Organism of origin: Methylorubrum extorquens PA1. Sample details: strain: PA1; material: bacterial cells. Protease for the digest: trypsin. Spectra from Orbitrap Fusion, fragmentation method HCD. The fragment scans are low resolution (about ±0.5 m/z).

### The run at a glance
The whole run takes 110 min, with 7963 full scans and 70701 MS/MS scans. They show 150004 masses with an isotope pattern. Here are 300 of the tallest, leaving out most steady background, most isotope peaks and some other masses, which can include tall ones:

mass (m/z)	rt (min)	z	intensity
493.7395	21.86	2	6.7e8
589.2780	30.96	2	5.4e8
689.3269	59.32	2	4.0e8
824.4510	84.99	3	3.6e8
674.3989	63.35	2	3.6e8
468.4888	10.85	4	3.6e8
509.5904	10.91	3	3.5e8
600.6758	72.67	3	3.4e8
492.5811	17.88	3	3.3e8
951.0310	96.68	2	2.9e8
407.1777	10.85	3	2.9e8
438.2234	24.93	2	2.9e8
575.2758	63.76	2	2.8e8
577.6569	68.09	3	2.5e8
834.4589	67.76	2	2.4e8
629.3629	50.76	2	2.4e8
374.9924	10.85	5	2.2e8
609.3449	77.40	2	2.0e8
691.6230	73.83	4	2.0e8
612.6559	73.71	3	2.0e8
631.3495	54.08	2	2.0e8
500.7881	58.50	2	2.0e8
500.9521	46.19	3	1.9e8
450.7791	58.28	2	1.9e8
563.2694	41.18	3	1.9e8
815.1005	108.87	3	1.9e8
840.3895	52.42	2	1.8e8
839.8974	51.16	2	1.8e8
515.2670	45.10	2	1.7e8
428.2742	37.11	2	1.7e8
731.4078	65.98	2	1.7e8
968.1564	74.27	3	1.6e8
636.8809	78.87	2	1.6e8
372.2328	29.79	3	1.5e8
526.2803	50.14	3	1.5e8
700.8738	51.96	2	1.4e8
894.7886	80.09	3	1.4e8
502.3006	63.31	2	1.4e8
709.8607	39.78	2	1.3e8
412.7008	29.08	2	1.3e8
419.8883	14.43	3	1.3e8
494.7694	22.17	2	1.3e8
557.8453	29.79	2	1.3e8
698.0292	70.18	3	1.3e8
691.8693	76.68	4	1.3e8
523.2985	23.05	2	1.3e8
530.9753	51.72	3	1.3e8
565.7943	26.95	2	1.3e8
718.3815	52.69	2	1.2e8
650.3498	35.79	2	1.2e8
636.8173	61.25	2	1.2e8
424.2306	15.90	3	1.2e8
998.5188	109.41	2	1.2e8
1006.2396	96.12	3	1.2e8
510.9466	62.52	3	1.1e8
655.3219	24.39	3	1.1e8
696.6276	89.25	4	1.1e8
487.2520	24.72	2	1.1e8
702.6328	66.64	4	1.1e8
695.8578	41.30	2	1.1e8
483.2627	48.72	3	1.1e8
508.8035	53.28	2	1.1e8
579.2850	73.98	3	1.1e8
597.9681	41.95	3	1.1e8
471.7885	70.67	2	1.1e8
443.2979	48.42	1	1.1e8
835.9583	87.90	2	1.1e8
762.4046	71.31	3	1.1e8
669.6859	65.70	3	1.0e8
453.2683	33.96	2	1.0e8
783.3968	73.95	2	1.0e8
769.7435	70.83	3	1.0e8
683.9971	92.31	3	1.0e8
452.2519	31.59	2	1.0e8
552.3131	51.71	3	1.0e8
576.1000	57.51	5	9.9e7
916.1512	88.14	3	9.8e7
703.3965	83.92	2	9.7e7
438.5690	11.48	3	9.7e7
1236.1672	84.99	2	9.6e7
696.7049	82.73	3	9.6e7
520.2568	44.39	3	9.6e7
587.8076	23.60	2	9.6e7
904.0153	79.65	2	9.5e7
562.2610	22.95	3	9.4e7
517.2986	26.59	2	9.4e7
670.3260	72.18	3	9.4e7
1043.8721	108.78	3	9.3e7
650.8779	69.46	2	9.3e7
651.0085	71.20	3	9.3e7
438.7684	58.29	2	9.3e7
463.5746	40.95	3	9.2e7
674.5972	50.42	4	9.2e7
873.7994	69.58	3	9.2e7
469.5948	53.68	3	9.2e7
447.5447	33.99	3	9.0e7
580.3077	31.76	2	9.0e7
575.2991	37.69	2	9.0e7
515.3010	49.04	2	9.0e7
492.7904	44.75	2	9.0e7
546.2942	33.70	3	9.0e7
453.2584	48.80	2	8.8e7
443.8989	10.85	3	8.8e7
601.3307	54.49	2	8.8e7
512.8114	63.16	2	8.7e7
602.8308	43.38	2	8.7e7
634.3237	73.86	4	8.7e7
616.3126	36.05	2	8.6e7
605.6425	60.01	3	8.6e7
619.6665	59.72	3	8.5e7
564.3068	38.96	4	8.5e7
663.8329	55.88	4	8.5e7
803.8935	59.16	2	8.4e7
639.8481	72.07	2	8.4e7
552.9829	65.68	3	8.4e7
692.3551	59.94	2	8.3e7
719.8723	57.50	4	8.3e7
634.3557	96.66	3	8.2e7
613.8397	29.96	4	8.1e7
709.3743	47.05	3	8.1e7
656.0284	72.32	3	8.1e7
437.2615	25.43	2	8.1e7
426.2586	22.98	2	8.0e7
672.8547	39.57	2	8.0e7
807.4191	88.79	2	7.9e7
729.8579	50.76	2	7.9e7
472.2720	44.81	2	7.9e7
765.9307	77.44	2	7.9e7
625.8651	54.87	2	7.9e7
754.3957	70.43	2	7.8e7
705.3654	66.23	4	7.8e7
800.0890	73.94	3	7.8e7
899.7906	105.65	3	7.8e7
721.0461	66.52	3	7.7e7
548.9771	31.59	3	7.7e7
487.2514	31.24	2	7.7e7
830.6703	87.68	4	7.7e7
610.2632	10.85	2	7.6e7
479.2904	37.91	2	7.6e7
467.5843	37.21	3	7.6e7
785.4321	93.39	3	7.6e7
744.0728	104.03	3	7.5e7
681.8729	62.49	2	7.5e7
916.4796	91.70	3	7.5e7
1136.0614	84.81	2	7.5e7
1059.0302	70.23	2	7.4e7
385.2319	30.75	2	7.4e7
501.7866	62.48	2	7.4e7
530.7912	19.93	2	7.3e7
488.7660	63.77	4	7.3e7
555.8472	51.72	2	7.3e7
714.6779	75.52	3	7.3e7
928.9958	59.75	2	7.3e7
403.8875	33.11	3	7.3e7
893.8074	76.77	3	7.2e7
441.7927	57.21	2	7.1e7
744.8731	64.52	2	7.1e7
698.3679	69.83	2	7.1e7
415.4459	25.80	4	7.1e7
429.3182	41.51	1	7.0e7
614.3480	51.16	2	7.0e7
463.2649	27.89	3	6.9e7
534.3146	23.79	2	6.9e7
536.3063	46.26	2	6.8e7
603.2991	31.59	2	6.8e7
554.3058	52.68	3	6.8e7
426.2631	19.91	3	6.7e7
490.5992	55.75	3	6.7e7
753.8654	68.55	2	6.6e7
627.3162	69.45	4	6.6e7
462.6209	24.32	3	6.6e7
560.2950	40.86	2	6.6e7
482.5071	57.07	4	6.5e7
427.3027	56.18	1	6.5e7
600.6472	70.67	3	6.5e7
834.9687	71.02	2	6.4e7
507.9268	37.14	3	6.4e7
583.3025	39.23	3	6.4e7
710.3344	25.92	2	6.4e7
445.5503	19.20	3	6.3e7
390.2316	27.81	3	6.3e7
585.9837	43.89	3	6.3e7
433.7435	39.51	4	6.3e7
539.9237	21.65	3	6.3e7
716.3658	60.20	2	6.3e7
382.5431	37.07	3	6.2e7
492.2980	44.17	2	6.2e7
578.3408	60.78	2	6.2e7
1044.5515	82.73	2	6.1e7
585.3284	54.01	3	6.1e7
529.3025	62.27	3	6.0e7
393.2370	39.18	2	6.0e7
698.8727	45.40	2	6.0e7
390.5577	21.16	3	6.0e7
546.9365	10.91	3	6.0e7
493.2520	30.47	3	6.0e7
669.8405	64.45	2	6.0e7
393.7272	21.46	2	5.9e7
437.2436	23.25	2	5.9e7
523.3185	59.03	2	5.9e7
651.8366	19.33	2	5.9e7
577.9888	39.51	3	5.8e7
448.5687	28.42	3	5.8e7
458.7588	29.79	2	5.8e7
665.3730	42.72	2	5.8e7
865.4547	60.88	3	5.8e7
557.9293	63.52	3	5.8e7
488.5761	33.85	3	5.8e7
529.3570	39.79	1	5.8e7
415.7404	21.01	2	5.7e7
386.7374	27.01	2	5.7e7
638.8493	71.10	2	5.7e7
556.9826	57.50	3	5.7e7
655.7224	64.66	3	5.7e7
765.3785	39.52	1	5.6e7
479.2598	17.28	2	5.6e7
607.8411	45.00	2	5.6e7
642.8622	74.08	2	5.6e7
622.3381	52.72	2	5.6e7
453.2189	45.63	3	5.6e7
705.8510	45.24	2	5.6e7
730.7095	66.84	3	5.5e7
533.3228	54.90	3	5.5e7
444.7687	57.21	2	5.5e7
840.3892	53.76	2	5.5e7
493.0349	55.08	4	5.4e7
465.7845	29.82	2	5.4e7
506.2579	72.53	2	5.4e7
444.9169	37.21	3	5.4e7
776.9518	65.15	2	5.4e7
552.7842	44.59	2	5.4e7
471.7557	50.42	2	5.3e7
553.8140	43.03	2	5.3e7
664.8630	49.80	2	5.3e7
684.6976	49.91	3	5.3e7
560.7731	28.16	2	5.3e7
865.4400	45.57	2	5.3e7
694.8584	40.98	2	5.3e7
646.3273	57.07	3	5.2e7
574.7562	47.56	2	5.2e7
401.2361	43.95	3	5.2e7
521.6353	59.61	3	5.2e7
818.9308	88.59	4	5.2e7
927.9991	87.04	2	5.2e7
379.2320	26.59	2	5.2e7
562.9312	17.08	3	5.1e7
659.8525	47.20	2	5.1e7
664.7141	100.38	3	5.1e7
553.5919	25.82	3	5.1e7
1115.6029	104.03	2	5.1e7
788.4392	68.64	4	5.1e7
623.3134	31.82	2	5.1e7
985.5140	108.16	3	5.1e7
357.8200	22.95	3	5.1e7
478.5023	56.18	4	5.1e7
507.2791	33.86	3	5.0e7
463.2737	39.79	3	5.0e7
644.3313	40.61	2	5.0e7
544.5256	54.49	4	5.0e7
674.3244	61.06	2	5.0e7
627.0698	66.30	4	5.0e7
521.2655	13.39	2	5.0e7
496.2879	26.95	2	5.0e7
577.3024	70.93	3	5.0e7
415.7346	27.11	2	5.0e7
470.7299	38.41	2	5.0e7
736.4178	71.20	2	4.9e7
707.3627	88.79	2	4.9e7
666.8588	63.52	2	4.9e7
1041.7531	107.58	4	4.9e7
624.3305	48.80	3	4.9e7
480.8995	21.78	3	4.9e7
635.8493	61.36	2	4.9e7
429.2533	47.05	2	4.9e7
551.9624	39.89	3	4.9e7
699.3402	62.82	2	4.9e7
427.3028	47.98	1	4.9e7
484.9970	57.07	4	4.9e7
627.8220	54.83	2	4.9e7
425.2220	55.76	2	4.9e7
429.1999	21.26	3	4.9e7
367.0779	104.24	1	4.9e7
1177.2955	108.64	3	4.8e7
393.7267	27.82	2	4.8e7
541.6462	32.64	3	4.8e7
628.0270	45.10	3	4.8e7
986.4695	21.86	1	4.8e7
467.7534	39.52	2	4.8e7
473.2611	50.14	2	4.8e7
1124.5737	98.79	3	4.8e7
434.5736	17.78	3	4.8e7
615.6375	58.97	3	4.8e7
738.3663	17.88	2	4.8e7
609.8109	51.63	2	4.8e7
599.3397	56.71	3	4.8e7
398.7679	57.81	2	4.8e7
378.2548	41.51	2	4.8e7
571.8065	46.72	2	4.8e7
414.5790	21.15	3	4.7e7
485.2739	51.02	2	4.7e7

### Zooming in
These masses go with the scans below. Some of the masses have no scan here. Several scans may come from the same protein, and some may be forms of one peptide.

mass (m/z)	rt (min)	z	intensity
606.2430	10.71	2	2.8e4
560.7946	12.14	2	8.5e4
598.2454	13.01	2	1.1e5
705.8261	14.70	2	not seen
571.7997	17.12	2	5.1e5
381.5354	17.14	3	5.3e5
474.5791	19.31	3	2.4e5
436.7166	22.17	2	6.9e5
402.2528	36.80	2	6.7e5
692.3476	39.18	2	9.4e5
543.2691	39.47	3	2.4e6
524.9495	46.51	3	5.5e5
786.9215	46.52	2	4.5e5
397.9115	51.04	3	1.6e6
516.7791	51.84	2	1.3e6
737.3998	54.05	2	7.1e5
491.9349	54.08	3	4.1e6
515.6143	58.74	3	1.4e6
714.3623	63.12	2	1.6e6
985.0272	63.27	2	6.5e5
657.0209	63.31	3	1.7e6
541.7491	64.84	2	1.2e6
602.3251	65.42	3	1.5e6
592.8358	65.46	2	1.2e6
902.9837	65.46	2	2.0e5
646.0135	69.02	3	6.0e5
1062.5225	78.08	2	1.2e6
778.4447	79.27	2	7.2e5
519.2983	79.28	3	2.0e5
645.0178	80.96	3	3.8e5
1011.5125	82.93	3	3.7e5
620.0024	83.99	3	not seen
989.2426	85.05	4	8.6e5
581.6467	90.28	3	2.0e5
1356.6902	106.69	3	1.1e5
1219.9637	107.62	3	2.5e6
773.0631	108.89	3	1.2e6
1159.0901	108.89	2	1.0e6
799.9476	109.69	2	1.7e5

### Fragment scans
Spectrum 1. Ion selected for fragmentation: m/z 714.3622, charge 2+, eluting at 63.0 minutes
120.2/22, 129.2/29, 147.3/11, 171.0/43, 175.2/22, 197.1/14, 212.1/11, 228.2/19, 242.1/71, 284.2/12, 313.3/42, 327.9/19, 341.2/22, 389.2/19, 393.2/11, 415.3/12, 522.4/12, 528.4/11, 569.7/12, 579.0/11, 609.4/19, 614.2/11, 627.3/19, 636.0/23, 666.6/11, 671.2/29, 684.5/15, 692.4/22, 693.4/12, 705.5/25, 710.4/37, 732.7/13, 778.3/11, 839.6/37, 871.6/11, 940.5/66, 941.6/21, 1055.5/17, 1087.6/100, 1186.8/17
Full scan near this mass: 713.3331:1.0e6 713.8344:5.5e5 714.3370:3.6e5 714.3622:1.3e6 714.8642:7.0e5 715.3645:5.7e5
Top hit: LGAVFTETSEAFR [99%]
Identified fragments: 1087.6 = y9, 242.1 = b3, 940.5 = y8, 171.0 = b2, 313.3 = a4, 839.6 = y7, 710.4 = y6, 705.5 = parent-H2O++, 692.4 = y6-H2O, 120.2 = imm. F, 175.2 = y1, 341.2 = b4, 941.6 = y8 isotope, 609.4 = y5, 1186.8 = y10, 522.4 = y4, 693.4 = y6-H2O isotope, 393.2 = y3

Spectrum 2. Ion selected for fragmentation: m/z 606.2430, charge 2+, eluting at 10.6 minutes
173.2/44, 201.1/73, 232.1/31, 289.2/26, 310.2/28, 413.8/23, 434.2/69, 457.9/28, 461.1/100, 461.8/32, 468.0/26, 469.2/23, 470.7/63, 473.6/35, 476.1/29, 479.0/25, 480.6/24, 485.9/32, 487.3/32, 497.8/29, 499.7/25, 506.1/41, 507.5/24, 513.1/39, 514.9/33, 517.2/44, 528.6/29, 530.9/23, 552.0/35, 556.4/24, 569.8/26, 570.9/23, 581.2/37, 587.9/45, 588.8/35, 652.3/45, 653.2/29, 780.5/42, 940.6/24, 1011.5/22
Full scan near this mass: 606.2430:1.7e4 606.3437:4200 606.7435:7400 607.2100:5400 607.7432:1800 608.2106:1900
Top hit: AEAC(+57.02)QAM(+15.99)GSDR [99%]
Identified fragments: 201.1 = b2, 434.2 = y4, 470.7 = y8++, 652.3 = y6, 173.2 = a2, 780.5 = y7, 581.2 = y5, 940.6 = y8, 1011.5 = y9

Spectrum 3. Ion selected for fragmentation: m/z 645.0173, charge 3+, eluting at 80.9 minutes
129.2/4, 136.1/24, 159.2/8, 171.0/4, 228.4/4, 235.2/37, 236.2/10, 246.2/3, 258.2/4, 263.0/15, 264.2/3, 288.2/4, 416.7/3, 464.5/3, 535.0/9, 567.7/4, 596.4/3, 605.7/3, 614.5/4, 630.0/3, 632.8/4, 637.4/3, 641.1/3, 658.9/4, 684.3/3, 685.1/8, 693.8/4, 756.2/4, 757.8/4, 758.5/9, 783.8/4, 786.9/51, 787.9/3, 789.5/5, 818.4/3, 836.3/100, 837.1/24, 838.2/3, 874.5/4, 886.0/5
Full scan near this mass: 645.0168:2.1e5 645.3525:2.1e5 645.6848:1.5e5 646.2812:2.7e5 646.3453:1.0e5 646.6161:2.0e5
Top hit: YVVGFSPDRELPIVWR [99%]
Identified fragments: 836.3 = y14++, 786.9 = b14++ or y13++, 235.2 = a2, 136.1 = imm. Y, 263.0 = b2, 535.0 = y8++, 159.2 = imm. W, 757.8 = y12++, 641.1 = y10++

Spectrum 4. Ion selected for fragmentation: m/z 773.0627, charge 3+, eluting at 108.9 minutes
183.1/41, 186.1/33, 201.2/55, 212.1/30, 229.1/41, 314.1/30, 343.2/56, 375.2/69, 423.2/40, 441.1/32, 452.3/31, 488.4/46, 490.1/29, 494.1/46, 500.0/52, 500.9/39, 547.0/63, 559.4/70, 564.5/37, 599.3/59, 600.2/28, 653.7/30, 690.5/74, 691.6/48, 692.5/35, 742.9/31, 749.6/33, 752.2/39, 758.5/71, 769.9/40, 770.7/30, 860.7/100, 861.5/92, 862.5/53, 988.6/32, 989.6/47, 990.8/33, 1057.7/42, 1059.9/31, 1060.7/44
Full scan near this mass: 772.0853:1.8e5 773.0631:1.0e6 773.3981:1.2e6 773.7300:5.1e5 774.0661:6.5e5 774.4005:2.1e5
Top hit: EVETASANLTELAQGLMALAER [90%]
Identified fragments: 860.7 = y8, 690.5 = y6, 559.4 = y5, 375.2 = y3, 201.2 = a2, 488.4 = y4, 229.1 = b2, 564.5 = b11-H2O++, 988.6 = y9, 1059.9 = y10

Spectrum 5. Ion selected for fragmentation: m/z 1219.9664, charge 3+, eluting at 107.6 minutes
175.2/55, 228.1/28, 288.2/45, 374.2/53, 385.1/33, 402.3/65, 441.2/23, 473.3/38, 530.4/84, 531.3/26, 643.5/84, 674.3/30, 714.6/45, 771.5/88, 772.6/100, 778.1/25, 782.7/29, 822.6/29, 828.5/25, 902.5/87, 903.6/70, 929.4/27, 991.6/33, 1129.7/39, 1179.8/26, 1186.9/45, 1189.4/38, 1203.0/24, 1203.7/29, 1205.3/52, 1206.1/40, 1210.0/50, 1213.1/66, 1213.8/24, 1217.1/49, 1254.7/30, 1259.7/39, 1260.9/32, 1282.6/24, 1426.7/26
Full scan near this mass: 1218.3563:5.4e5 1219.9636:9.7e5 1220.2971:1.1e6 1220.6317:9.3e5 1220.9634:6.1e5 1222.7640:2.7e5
Top hit: VEEGVQTFQQIVASTNQQQLGIEQVMGALQNIR via the M+1 peak [85%] / none of these [15%]
Identified fragments: 771.5 = y7, 902.5 = y8, 643.5 = y5, 530.4 = y4, 402.3 = y3, 175.2 = y1, 714.6 = y6, 288.2 = y2, 1129.7 = y10, 1259.7 = b11, 1260.9 = b11 isotope, 531.3 = y4 isotope

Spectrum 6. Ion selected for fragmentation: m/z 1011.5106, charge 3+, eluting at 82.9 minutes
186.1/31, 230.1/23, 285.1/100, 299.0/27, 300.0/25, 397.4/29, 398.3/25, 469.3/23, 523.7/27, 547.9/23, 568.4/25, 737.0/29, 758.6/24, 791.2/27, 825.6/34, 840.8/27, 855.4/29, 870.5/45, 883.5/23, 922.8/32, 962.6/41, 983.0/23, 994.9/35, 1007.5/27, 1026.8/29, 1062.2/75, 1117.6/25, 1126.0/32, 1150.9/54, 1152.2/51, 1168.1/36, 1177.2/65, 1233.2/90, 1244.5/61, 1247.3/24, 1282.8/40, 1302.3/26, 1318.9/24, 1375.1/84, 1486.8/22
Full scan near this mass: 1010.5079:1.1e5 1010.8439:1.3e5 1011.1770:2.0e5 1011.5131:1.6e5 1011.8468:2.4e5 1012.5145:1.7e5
Top hit: NAVIAVLTQAQGNTAPTSGRSDDFLGSWR [90%]
Identified fragments: 285.1 = b3, 1233.2 = y23++, 1375.1 = y26++, 1062.2 = y20++, 962.6 = y18++, 1282.8 = y24++, 1126.0 = y21++, 186.1 = b2, 855.4 = y24+++, 1026.8 = y19++, 791.2 = y14++, 568.4 = b6, 469.3 = b5

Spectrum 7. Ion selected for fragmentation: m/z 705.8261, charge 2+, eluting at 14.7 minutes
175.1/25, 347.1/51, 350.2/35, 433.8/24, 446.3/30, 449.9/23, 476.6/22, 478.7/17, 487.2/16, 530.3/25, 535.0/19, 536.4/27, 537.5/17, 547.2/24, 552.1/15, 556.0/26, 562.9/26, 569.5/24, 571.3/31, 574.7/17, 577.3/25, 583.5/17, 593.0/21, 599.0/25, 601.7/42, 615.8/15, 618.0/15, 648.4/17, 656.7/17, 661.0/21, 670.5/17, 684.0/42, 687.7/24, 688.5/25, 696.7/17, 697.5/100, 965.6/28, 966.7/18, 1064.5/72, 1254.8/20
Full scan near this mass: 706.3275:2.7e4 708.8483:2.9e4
Top hit: RC(+57.02)EPAYTADTAR [90%]
Identified fragments: 1064.5 = b9, 347.1 = y3, 446.3 = b3, 965.6 = y9, 175.1 = y1, 966.7 = y9 isotope, 583.5 = b10++, 696.7 = parent-H2O++

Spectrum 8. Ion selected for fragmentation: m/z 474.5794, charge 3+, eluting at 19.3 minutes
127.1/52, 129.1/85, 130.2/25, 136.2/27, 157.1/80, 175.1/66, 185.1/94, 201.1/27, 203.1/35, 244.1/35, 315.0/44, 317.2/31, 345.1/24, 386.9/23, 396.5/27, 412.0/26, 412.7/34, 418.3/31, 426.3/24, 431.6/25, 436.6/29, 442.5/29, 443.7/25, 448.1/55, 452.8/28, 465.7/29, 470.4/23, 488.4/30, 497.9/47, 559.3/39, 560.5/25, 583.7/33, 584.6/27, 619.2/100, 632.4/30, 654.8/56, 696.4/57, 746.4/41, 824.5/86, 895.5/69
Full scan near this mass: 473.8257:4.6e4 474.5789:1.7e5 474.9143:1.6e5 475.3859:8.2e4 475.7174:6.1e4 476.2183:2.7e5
Top hit: IAAGDVAGAHAAQNR [99%]
Identified fragments: 619.2 = y13++, 185.1 = b2, 824.5 = y8, 157.1 = y1-H2O or a2, 895.5 = y9, 175.1 = y1, 696.4 = y6, 654.8 = y14++, 448.1 = y9++, 497.9 = y10++, 559.3 = y5, 412.7 = y8++, 583.7 = y12++, 488.4 = y4

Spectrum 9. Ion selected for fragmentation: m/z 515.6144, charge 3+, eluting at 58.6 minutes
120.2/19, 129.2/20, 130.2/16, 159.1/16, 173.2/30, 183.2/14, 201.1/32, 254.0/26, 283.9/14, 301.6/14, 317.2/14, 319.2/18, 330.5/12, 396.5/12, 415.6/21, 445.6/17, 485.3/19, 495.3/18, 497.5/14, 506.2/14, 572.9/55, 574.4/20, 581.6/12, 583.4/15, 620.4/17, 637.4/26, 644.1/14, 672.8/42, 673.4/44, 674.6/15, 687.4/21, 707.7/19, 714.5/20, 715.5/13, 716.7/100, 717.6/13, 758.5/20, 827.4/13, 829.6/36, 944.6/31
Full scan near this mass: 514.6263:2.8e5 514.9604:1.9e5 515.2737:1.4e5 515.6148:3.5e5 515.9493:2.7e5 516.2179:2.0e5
Top hit: LSAESLDAALKEARA [99%]
Identified fragments: 716.7 = y14++, 572.9 = y11++, 672.8 = y13++, 829.6 = y8, 201.1 = b2, 944.6 = y9, 173.2 = a2, 637.4 = y12++, 687.4 = y6, 415.6 = y8++, 574.4 = y5, 758.5 = y7, 583.4 = b6-H2O, 317.2 = y3, 183.2 = b2-H2O

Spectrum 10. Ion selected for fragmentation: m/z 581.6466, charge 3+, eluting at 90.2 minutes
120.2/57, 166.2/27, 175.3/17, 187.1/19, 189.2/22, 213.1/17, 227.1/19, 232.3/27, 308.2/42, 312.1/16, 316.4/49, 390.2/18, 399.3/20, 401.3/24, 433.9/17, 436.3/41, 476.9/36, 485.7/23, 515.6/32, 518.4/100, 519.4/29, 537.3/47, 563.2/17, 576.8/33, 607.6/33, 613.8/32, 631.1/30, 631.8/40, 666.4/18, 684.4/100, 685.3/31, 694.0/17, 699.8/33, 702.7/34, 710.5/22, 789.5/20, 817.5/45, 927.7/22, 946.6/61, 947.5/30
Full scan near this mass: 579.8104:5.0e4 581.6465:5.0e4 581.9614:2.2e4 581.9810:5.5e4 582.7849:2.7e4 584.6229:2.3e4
Top hit: HGLPLIADEIFTGFGR [99%]
Identified fragments: 684.4 = y6, 518.4 = b5, 946.6 = b9, 120.2 = imm. F, 316.4 = b6++, 537.3 = y5, 817.5 = b8, 308.2 = b3, 436.3 = y4, 613.8 = y11++, 685.3 = y6 isotope, 947.5 = b9 isotope, 519.4 = b5 isotope, 232.3 = y2, 399.3 = y7++, 666.4 = y6-H2O, 175.3 = y1

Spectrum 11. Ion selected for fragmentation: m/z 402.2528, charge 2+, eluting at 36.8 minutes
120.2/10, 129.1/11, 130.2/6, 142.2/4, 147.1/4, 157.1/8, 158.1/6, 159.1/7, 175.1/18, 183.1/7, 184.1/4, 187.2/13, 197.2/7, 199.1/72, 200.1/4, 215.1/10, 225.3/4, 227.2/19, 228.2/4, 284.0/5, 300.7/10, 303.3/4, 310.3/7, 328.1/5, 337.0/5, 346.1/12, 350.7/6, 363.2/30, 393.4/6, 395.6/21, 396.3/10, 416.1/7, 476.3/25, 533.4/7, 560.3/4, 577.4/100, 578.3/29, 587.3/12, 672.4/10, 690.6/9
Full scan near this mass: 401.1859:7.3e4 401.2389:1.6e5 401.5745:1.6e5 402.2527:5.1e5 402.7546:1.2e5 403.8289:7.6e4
Top hit: LLTISTR [99%]
Identified fragments: 577.4 = y5, 199.1 = a2, 363.2 = y3, 578.3 = y5 isotope, 476.3 = y4, 227.2 = b2, 175.1 = y1, 346.1 = y3-NH3 or y6++, 672.4 = y6-H2O, 690.6 = y6, 157.1 = y1-H2O, 310.3 = b3-H2O, 393.4 = parent-H2O++, 328.1 = b3, 560.3 = y5-NH3

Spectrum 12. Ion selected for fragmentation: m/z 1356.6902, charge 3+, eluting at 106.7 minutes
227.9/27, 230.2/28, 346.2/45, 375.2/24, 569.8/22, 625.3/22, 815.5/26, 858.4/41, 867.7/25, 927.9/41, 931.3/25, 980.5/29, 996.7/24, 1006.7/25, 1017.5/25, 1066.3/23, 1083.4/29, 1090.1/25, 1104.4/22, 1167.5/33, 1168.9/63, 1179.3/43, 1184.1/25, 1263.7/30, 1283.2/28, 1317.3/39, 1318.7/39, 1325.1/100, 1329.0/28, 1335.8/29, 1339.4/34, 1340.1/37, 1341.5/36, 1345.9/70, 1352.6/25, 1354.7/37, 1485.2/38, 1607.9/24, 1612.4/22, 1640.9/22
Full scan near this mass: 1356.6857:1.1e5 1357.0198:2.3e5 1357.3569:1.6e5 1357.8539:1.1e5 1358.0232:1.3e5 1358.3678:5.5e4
Top hit: none found

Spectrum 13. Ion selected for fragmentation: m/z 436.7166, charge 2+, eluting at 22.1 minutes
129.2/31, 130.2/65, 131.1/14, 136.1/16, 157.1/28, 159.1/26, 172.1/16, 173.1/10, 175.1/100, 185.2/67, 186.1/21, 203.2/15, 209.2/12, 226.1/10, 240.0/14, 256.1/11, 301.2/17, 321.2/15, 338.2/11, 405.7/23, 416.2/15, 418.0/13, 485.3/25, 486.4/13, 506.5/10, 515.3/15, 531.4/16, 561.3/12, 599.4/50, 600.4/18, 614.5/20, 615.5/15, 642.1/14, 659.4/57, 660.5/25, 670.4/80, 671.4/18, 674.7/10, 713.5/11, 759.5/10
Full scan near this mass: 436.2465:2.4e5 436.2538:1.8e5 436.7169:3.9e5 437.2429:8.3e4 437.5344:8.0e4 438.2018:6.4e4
Top hit: TTANFYR [95%]
Identified fragments: 175.1 = y1 or a2, 670.4 = y5, 185.2 = b2-H2O, 599.4 = y4, 485.3 = y3, 600.4 = y4 isotope, 671.4 = y5 isotope, 136.1 = imm. Y, 203.2 = b2, 321.2 = y2-NH3, 338.2 = y2, 256.1 = b3-H2O

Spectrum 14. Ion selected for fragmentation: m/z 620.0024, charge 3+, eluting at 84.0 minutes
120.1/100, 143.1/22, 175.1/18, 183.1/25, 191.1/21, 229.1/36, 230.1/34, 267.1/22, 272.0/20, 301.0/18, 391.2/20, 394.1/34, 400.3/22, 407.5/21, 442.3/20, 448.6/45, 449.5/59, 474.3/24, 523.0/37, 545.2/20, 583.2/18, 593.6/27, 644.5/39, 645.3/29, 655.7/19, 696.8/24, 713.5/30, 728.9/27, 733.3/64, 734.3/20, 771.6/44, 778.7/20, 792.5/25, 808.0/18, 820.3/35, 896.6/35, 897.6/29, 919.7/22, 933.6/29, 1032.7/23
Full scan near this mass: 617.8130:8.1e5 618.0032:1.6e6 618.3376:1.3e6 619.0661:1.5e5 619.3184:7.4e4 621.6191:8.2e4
Top hit: TQAIGEIIVTVNDISER [99%]
Identified fragments: 733.3 = y6, 713.5 = b7, 933.6 = y8, 1032.7 = y9, 734.3 = y6 isotope, 391.2 = y3, 175.1 = y1, 301.0 = b6++ or b3

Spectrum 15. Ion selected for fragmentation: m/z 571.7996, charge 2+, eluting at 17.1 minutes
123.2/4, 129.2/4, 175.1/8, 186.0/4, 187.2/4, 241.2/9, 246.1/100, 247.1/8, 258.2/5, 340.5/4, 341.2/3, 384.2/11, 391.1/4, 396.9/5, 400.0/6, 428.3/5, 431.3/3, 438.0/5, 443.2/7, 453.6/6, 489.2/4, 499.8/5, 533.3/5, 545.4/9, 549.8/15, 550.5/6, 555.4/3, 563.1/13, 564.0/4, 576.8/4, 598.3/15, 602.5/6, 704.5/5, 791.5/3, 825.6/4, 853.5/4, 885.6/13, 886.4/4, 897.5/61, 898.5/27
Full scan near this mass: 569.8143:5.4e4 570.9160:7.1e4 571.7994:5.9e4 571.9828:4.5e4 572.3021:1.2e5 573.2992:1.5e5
Top hit: TRPQDAIDAR [90%]
Identified fragments: 246.1 = y2, 897.5 = b8, 898.5 = b8 isotope, 598.3 = b5, 563.1 = parent-H2O++, 885.6 = y8, 545.4 = y5, 241.2 = b2-NH3, 175.1 = y1, 258.2 = b2, 886.4 = y8 isotope

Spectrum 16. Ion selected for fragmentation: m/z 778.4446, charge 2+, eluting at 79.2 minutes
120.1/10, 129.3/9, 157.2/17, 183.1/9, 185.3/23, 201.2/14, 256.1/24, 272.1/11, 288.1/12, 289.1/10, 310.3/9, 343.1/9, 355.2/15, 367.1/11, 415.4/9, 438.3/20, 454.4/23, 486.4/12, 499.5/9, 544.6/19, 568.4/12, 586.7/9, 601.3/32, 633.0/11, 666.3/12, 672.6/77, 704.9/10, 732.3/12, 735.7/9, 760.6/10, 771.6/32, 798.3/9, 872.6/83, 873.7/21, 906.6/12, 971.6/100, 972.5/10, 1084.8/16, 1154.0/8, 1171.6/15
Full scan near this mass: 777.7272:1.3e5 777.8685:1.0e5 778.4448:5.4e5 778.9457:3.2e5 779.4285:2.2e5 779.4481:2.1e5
Top hit: ALAESIVTVANAAGLR [99%]
Identified fragments: 971.6 = y10, 872.6 = y9, 672.6 = y7, 771.6 = y8, 601.3 = y6, 256.1 = b3, 454.4 = b5-H2O, 185.3 = b2, 873.7 = y9 isotope, 157.2 = a2 or y1-H2O, 1084.8 = y11, 1171.6 = y12, 288.1 = y2, 666.3 = b7-H2O, 486.4 = y10++, 367.1 = b4-H2O, 972.5 = y10 isotope, 586.7 = y12++

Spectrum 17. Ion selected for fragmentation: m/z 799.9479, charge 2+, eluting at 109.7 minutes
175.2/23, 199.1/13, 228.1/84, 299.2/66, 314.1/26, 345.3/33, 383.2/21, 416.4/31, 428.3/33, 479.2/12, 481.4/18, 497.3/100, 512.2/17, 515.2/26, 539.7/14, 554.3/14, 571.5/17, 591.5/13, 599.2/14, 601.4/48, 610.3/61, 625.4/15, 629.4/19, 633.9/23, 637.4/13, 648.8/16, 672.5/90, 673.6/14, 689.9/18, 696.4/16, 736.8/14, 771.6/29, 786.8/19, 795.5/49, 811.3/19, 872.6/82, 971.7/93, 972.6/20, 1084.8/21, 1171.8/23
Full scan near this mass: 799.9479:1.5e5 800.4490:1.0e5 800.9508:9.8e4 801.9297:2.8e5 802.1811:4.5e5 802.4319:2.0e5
Against scan 16, the neutral mass is about 43.01 Da heavier. Shared peaks include scan 16's y6, y7, y8, y9, y10, y11 and y12. Moved by the same mass: scan 16's b2 to 228.1, b3 to 299.2.
Top hit: (+43.01)-ALAESIVTVANAAGLR [85%] / none of these [15%]
Identified fragments: 497.3 = b5-H2O, 971.7 = y10, 672.5 = y7, 228.1 = b2, 872.6 = y9, 299.2 = b3, 610.3 = b6-H2O, 601.4 = y6, 345.3 = y3, 428.3 = b4, 416.4 = y4, 771.6 = y8, 515.2 = b5, 1171.8 = y12, 175.2 = y1, 1084.8 = y11, 972.6 = y10 isotope, 673.6 = y7 isotope

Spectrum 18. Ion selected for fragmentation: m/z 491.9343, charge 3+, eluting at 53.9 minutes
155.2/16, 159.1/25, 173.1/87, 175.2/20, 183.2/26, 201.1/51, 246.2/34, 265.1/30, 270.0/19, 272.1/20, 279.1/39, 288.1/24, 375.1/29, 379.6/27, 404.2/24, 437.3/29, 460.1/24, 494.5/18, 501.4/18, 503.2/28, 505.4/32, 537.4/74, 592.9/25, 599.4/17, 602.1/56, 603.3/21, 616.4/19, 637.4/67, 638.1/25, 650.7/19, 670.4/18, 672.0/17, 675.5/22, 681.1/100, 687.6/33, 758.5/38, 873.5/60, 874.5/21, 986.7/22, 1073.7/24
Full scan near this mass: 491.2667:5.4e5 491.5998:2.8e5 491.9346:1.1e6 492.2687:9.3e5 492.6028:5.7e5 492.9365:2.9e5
Relative to scan 9, this peptide measures about 71.04 Da lighter. Shared peaks include that scan's b2. Moved by the same mass: that scan's y3 to 246.2 (y2 here), y5 to 503.2 (y4 here), y6 to 616.4 (y5 here), y7 to 687.6 (y6 here), y8 to 758.5 (y7 here).
Top hit: LSAESLDAALKEAR [99%]
Identified fragments: 681.1 = y13++, 173.1 = a2, 537.4 = y10++, 637.4 = y12++, 873.5 = y8, 602.1 = y11++, 201.1 = b2, 758.5 = y7, 246.2 = y2, 687.6 = y6, 437.3 = y8++, 375.1 = y3, 503.2 = y4, 379.6 = y7++, 183.2 = b2-H2O, 592.9 = y11-H2O++, 1073.7 = y10, 986.7 = y9, 874.5 = y8 isotope, 272.1 = b3, 175.2 = y1, 616.4 = y5, 650.7 = b13++, 670.4 = y6-NH3, 599.4 = y5-NH3, 672.0 = y13-H2O++

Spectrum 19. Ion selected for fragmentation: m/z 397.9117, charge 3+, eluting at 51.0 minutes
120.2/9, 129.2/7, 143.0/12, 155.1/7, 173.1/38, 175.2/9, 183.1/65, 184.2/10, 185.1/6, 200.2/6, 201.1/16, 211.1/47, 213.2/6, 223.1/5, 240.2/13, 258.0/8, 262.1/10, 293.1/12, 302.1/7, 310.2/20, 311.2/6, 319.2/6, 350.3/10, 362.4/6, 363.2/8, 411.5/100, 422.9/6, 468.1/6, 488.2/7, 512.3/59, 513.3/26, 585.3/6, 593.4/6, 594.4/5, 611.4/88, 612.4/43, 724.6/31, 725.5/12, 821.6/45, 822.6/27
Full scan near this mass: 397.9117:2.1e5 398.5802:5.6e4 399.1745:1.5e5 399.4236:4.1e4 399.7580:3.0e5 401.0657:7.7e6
Top hit: LSGLPLVIHSR [99%]
Identified fragments: 411.5 = y7++, 611.4 = y5, 183.1 = b2-H2O, 512.3 = y4, 821.6 = y7, 612.4 = y5 isotope, 173.1 = a2, 724.6 = y6, 822.6 = y7 isotope, 513.3 = y4 isotope, 201.1 = b2, 240.2 = b3-H2O, 725.5 = y6 isotope, 262.1 = y2, 175.2 = y1, 200.2 = y3++, 593.4 = y5-H2O

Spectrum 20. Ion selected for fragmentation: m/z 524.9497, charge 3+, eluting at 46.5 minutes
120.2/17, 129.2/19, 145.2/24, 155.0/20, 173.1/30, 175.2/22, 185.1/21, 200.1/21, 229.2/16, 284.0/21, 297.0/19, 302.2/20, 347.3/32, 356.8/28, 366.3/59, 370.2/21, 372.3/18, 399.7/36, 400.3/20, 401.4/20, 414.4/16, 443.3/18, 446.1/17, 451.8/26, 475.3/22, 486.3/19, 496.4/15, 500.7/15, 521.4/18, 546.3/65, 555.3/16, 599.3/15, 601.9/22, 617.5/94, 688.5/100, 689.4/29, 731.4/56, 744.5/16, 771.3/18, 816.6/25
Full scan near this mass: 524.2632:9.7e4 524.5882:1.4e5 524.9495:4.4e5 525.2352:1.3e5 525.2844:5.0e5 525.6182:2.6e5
Top hit: ATEVIATAQAAAQTAR [99%]
Identified fragments: 688.5 = y7, 617.5 = y6, 546.3 = y5, 347.3 = y3, 173.1 = b2, 689.4 = y7 isotope, 816.6 = y8, 145.2 = a2, 475.3 = y4, 175.2 = y1, 302.2 = b3, 443.3 = b9++, 521.4 = y11-H2O++, 229.2 = y2-NH3, 496.4 = b5-H2O

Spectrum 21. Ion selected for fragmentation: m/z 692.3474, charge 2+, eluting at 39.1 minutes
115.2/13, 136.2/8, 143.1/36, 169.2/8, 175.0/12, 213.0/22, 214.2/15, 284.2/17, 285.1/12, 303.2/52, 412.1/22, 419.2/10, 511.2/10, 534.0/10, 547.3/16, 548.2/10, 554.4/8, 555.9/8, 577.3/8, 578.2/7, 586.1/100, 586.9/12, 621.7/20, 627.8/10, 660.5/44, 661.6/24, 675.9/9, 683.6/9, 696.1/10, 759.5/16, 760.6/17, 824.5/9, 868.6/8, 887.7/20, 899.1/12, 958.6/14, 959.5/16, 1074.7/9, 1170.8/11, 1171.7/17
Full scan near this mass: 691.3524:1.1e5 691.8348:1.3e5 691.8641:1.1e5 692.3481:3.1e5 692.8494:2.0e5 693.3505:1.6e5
Top hit: AAAPDAQVLEDQR [99%]
Identified fragments: 586.1 = y10++, 303.2 = y2, 660.5 = y5, 143.1 = b2, 661.6 = y5 isotope, 621.7 = y11++, 887.7 = y7, 547.3 = y4, 759.5 = y6, 958.6 = y8, 115.2 = a2, 175.0 = y1, 1170.8 = y10, 683.6 = parent-H2O++

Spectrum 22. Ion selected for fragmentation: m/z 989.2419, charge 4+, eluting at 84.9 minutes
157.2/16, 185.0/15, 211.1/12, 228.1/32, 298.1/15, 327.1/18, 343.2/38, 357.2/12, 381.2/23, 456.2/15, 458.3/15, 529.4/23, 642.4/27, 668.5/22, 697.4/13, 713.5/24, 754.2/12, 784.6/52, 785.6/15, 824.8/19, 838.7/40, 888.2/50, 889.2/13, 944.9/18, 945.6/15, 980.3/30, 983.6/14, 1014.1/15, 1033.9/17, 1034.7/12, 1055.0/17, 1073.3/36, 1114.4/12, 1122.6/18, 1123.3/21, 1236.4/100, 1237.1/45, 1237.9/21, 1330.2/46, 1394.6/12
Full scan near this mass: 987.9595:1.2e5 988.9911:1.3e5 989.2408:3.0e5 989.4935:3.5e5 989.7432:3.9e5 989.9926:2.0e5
Top hit: ALAEANAAVWYTVGTHPHGAAEEPDVPAETIAALADAPR via the M+1 peak [70%] / ALAEAN(+0.98)AAVWYTVGTHPHGAAEEPDVPAETIAALADAPR [15%] / none of these [15%]
Deamidation and a 13C precursor both add about 1 Da.
Identified fragments, taking the likeliest candidate: 784.6 = y8, 343.2 = y3, 228.1 = a3, 642.4 = y6, 713.5 = y7, 529.4 = y5, 157.2 = y1-H2O or a2, 458.3 = y4, 945.6 = b18++, 785.6 = y8 isotope, 456.2 = b5, 697.4 = b21+++

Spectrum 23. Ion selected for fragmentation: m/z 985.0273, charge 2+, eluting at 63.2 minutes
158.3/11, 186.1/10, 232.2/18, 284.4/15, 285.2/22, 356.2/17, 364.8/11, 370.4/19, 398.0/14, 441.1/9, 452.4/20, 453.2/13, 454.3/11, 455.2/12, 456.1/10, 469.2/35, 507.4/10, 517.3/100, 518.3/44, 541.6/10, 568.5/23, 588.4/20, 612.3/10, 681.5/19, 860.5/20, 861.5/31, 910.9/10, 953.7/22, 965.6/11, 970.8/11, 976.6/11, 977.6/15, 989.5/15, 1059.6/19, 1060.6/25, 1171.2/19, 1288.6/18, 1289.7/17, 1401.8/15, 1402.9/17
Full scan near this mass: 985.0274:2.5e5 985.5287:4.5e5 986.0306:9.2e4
Compared with scan 6, this peptide measures about 1063.47 Da lighter. The peaks in common include scan 6's b2, b3, b5 and b6.
Top hit: NAVIAVLTQAQGNTAPTSGR [99%]
Identified fragments: 517.3 = y5, 518.3 = y5 isotope, 469.2 = b5, 568.5 = b6, 285.2 = b3, 953.7 = a10, 588.4 = y6, 860.5 = y9, 452.4 = b5-NH3, 1059.6 = y11, 681.5 = b7, 232.2 = y2, 1288.6 = y13, 1289.7 = y13 isotope, 1401.8 = y14, 186.1 = b2

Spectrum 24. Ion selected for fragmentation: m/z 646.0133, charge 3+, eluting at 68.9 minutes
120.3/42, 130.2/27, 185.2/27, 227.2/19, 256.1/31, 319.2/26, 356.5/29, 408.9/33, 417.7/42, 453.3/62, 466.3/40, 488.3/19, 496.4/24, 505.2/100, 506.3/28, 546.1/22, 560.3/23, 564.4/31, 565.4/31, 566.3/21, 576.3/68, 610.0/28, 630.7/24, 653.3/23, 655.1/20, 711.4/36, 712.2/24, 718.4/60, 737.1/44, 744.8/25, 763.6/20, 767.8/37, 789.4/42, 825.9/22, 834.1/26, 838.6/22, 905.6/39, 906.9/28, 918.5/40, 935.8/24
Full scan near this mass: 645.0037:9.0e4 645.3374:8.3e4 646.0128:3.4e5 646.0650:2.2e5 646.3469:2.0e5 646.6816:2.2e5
Top hit: THLLALNAAIEAAAAGESGR [99%]
Identified fragments: 505.2 = y5, 576.3 = y6, 453.3 = b9++, 718.4 = y8, 417.7 = b8++, 789.4 = y9, 120.3 = b2++, 905.6 = b9, 565.4 = b11-H2O++, 610.0 = b12++, 506.3 = y5 isotope, 319.2 = y3, 744.8 = b16++, 763.6 = b7, 488.3 = y5-NH3

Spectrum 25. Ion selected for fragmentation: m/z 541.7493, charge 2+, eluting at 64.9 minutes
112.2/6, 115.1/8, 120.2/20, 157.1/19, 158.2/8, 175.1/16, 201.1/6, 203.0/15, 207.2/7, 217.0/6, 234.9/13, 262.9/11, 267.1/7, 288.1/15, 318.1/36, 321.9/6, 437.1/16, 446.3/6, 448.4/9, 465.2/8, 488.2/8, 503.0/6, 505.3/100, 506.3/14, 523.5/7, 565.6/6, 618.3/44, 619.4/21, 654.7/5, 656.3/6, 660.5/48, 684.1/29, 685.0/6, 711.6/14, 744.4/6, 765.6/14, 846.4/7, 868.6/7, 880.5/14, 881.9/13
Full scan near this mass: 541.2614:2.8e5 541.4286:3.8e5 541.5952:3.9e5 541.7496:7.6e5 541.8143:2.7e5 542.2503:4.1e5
Top hit: SDDFLGSWR [99%]
Identified fragments: 505.3 = y4, 618.3 = y5, 318.1 = b3, 619.4 = y5 isotope, 120.2 = imm. F, 157.1 = y1-H2O, 437.1 = a4, 175.1 = y1 or a2, 203.0 = b2, 506.3 = y4 isotope, 765.6 = y6, 880.5 = y7, 448.4 = y3, 465.2 = b4, 488.2 = y4-NH3

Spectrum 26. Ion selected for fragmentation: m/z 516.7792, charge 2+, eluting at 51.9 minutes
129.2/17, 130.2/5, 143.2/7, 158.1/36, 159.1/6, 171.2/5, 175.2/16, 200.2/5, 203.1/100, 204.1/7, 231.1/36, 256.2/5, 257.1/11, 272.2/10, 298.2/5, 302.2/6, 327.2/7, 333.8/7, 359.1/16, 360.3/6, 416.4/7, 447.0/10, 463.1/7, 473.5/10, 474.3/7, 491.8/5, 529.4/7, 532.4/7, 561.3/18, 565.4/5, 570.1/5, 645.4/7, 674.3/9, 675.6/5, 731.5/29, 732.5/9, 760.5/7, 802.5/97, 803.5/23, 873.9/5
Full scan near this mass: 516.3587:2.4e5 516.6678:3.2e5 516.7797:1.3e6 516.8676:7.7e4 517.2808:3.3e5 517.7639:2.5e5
Top hit: MVAGLSDLAR [99%]
Identified fragments: 203.1 = a2, 802.5 = y8, 158.1 = y1-NH3, 231.1 = b2, 731.5 = y7, 803.5 = y8 isotope, 561.3 = y5, 359.1 = b4 or y3, 175.2 = y1, 272.2 = y5-H2O++, 732.5 = y7 isotope, 674.3 = y6 or b7, 302.2 = b3

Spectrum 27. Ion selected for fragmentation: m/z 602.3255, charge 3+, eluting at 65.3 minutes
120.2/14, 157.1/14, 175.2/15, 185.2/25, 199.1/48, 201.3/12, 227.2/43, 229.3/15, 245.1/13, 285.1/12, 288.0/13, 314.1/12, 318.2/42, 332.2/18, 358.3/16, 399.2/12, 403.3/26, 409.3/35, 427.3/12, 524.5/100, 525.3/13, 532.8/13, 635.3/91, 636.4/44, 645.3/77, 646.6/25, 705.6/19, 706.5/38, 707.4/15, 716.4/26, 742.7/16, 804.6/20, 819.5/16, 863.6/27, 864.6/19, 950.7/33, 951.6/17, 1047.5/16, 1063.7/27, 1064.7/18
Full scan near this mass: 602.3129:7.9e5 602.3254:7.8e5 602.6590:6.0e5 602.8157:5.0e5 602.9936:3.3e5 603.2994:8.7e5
Top hit: ILVETDAPFLAPEPHR [90%]
Identified fragments: 635.3 = y5, 199.1 = a2, 636.4 = y5 isotope, 227.2 = b2, 318.2 = y5++, 706.5 = y6, 409.3 = y3, 1063.7 = y9, 1064.7 = y9 isotope, 742.7 = b7, 819.5 = y7, 175.2 = y1, 707.4 = y6 isotope, 120.2 = imm. F, 427.3 = a4

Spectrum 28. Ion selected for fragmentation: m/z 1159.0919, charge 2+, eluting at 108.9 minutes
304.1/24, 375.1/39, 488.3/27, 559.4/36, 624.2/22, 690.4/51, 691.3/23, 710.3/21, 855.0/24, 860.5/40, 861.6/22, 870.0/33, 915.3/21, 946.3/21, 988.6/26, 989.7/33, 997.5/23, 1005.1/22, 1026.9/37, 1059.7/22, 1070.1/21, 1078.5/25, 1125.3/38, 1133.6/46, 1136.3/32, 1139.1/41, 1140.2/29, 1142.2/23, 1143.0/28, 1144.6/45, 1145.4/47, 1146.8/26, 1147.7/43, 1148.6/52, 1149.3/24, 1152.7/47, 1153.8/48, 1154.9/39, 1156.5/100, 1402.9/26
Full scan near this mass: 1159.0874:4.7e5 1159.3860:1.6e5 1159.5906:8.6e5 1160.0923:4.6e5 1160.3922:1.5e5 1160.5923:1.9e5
The same neutral mass as scan 4, in a different charge state and at about the same time. Recurring here: that scan's y3, y4, y5, y6, y8, y9 and y10.
Top hit: EVETASANLTELAQGLMALAER [90%]
Identified fragments: 690.4 = y6, 860.5 = y8, 375.1 = y3, 559.4 = y5, 488.3 = y4, 988.6 = y9, 1402.9 = y13, 304.1 = y2, 691.3 = y6 isotope, 1059.7 = y10, 861.6 = y8 isotope, 915.3 = b9

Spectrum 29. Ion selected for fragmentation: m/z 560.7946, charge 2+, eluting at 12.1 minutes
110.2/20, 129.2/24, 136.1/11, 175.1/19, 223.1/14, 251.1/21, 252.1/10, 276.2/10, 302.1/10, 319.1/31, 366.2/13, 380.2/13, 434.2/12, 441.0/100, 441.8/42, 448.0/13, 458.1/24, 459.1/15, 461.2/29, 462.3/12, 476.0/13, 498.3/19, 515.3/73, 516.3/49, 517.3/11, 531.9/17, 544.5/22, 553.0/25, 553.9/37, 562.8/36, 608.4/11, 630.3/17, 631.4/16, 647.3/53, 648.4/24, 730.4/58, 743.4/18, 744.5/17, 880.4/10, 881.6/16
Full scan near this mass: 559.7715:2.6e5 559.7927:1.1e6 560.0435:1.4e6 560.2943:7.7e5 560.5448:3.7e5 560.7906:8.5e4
Top hit: no reliable match

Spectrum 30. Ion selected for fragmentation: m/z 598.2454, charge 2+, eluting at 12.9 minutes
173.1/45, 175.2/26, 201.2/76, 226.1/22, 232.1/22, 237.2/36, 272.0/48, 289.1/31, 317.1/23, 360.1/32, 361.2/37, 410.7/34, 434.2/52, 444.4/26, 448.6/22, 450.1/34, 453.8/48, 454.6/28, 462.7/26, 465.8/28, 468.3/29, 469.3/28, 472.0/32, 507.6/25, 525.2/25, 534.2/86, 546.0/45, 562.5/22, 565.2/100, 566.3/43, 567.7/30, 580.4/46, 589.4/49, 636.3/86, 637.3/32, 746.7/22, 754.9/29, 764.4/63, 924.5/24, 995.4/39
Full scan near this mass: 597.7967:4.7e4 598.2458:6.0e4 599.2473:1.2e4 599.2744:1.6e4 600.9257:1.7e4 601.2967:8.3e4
Relative to scan 2, this peptide measures about 16.00 Da lighter. The peaks in common include that scan's b2 and y4. Moved by the same mass, divided by the ion's charge: scan 2's y5 to 565.2, y6 to 636.3, y7 to 764.4, y8 to 924.5, y8++ to 462.7.
Top hit: AEAC(+57.02)QAMGSDR [99%]
Identified fragments: 565.2 = y5, 636.3 = y6, 201.2 = b2, 764.4 = y7, 434.2 = y4, 589.4 = parent-H2O++, 272.0 = b3, 173.1 = a2, 566.3 = y5 isotope, 995.4 = y9, 637.3 = y6 isotope, 462.7 = y8++, 175.2 = y1, 924.5 = y8

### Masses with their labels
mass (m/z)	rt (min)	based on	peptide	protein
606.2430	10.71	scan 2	AEAC(+57.02)QAM(+15.99)GSDR	fdh2C
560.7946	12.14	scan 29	no label	-
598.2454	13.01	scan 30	AEAC(+57.02)QAMGSDR	fdh2C
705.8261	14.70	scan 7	RC(+57.02)EPAYTADTAR	TatD family hydrolase (A0AAX3WCN9)
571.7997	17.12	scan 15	TRPQDAIDAR	deoA
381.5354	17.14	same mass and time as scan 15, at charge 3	TRPQDAIDAR	deoA
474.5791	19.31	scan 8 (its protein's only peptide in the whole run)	IAAGDVAGAHAAQNR	murJ (rests on one peptide)
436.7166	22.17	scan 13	TTANFYR	TatD family hydrolase (A0AAX3WCN9)
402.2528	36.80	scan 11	LLTISTR	TatD family hydrolase (A0AAX3WCN9)
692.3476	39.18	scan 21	AAAPDAQVLEDQR	DUF808 domain-containing protein (A0AAX3WJR8)
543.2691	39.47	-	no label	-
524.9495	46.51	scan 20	ATEVIATAQAAAQTAR	Methyl-accepting chemotaxis protein (A0A2N9AQD0)
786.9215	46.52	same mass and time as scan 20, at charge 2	ATEVIATAQAAAQTAR	Methyl-accepting chemotaxis protein (A0A2N9AQD0)
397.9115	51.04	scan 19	LSGLPLVIHSR	TatD family hydrolase (A0AAX3WCN9)
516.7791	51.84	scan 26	MVAGLSDLAR	Methyl-accepting chemotaxis protein (A0A2N9AQD0)
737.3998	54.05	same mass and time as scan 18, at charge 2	LSAESLDAALKEAR	fdh2C
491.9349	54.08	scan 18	LSAESLDAALKEAR	fdh2C
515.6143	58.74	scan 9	LSAESLDAALKEARA	fdh2C
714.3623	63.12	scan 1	LGAVFTETSEAFR	Methyl-accepting chemotaxis protein (A0A2N9AQD0)
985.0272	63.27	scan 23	NAVIAVLTQAQGNTAPTSGR	Methyl-accepting chemotaxis protein (A0A2N9AQD0)
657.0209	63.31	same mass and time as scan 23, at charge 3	NAVIAVLTQAQGNTAPTSGR	Methyl-accepting chemotaxis protein (A0A2N9AQD0)
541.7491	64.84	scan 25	SDDFLGSWR	Methyl-accepting chemotaxis protein (A0A2N9AQD0)
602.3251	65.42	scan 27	ILVETDAPFLAPEPHR	TatD family hydrolase (A0AAX3WCN9)
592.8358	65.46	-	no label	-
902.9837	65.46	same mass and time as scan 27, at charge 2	ILVETDAPFLAPEPHR	TatD family hydrolase (A0AAX3WCN9)
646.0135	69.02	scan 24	THLLALNAAIEAAAAGESGR	Methyl-accepting chemotaxis protein (A0A2N9AQD0)
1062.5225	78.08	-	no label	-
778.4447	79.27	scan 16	ALAESIVTVANAAGLR	deoA
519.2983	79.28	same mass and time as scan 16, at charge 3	ALAESIVTVANAAGLR	deoA
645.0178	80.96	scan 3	YVVGFSPDRELPIVWR	DUF808 domain-containing protein (A0AAX3WJR8)
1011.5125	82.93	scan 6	NAVIAVLTQAQGNTAPTSGRSDDFLGSWR	Methyl-accepting chemotaxis protein (A0A2N9AQD0)
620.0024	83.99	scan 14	TQAIGEIIVTVNDISER	Methyl-accepting chemotaxis protein (A0A2N9AQD0)
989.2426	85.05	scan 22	ALAEANAAVWYTVGTHPHGAAEEPDVPAETIAALADAPR via the M+1 peak (uncertain)	TatD family hydrolase (A0AAX3WCN9), if the peptide is right
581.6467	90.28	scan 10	HGLPLIADEIFTGFGR	bioA
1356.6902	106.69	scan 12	no label	-
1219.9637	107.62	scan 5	VEEGVQTFQQIVASTNQQQLGIEQVMGALQNIR via the M+1 peak	Methyl-accepting chemotaxis protein (A0A2N9AQD0)
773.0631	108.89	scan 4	EVETASANLTELAQGLMALAER	Methyl-accepting chemotaxis protein (A0A2N9AQD0)
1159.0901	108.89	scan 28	EVETASANLTELAQGLMALAER	Methyl-accepting chemotaxis protein (A0A2N9AQD0)
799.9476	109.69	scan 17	(+43.01)-ALAESIVTVANAAGLR	deoA

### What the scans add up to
- Scans 1, 4, 5, 6, 14, 20, 23, 24, 25, 26 and 28: 10 peptides of Methyl-accepting chemotaxis protein (KEC54_15885, A0A2N9AQD0, Methylorubrum extorquens). These scans cover residues 89-117, 153-165, 296-305, 360-375, 409-445, 514-546 and 558-579 of its 582 residues.
- Scans 2, 9, 18 and 30: 3 peptides of Formate dehydrogenase subunit gamma (fdh2C, Q84FW3, Methylorubrum extorquens). These scans cover residues 85-95 and 143-157 of its 157 residues.
- Scans 3 and 21: 2 peptides of DUF808 domain-containing protein (KEC54_09945, A0AAX3WJR8, Methylorubrum extorquens). These scans cover residues 51-66 and 133-145 of its 330 residues.
- Scans 7, 11, 13, 19 and 27: 5 peptides of TatD family hydrolase (KEC54_23475, A0AAX3WCN9, Methylorubrum extorquens). These scans cover residues 33-39, 121-131, 200-215, 218-229 and 246-252 of its 265 residues. Scan 22 may belong here too.
- Scans 15, 16 and 17: 2 peptides of Thymidine phosphorylase (deoA, A0AAX3W9F8, Methylorubrum extorquens). These scans cover residues 216-231 and 368-377 of its 436 residues.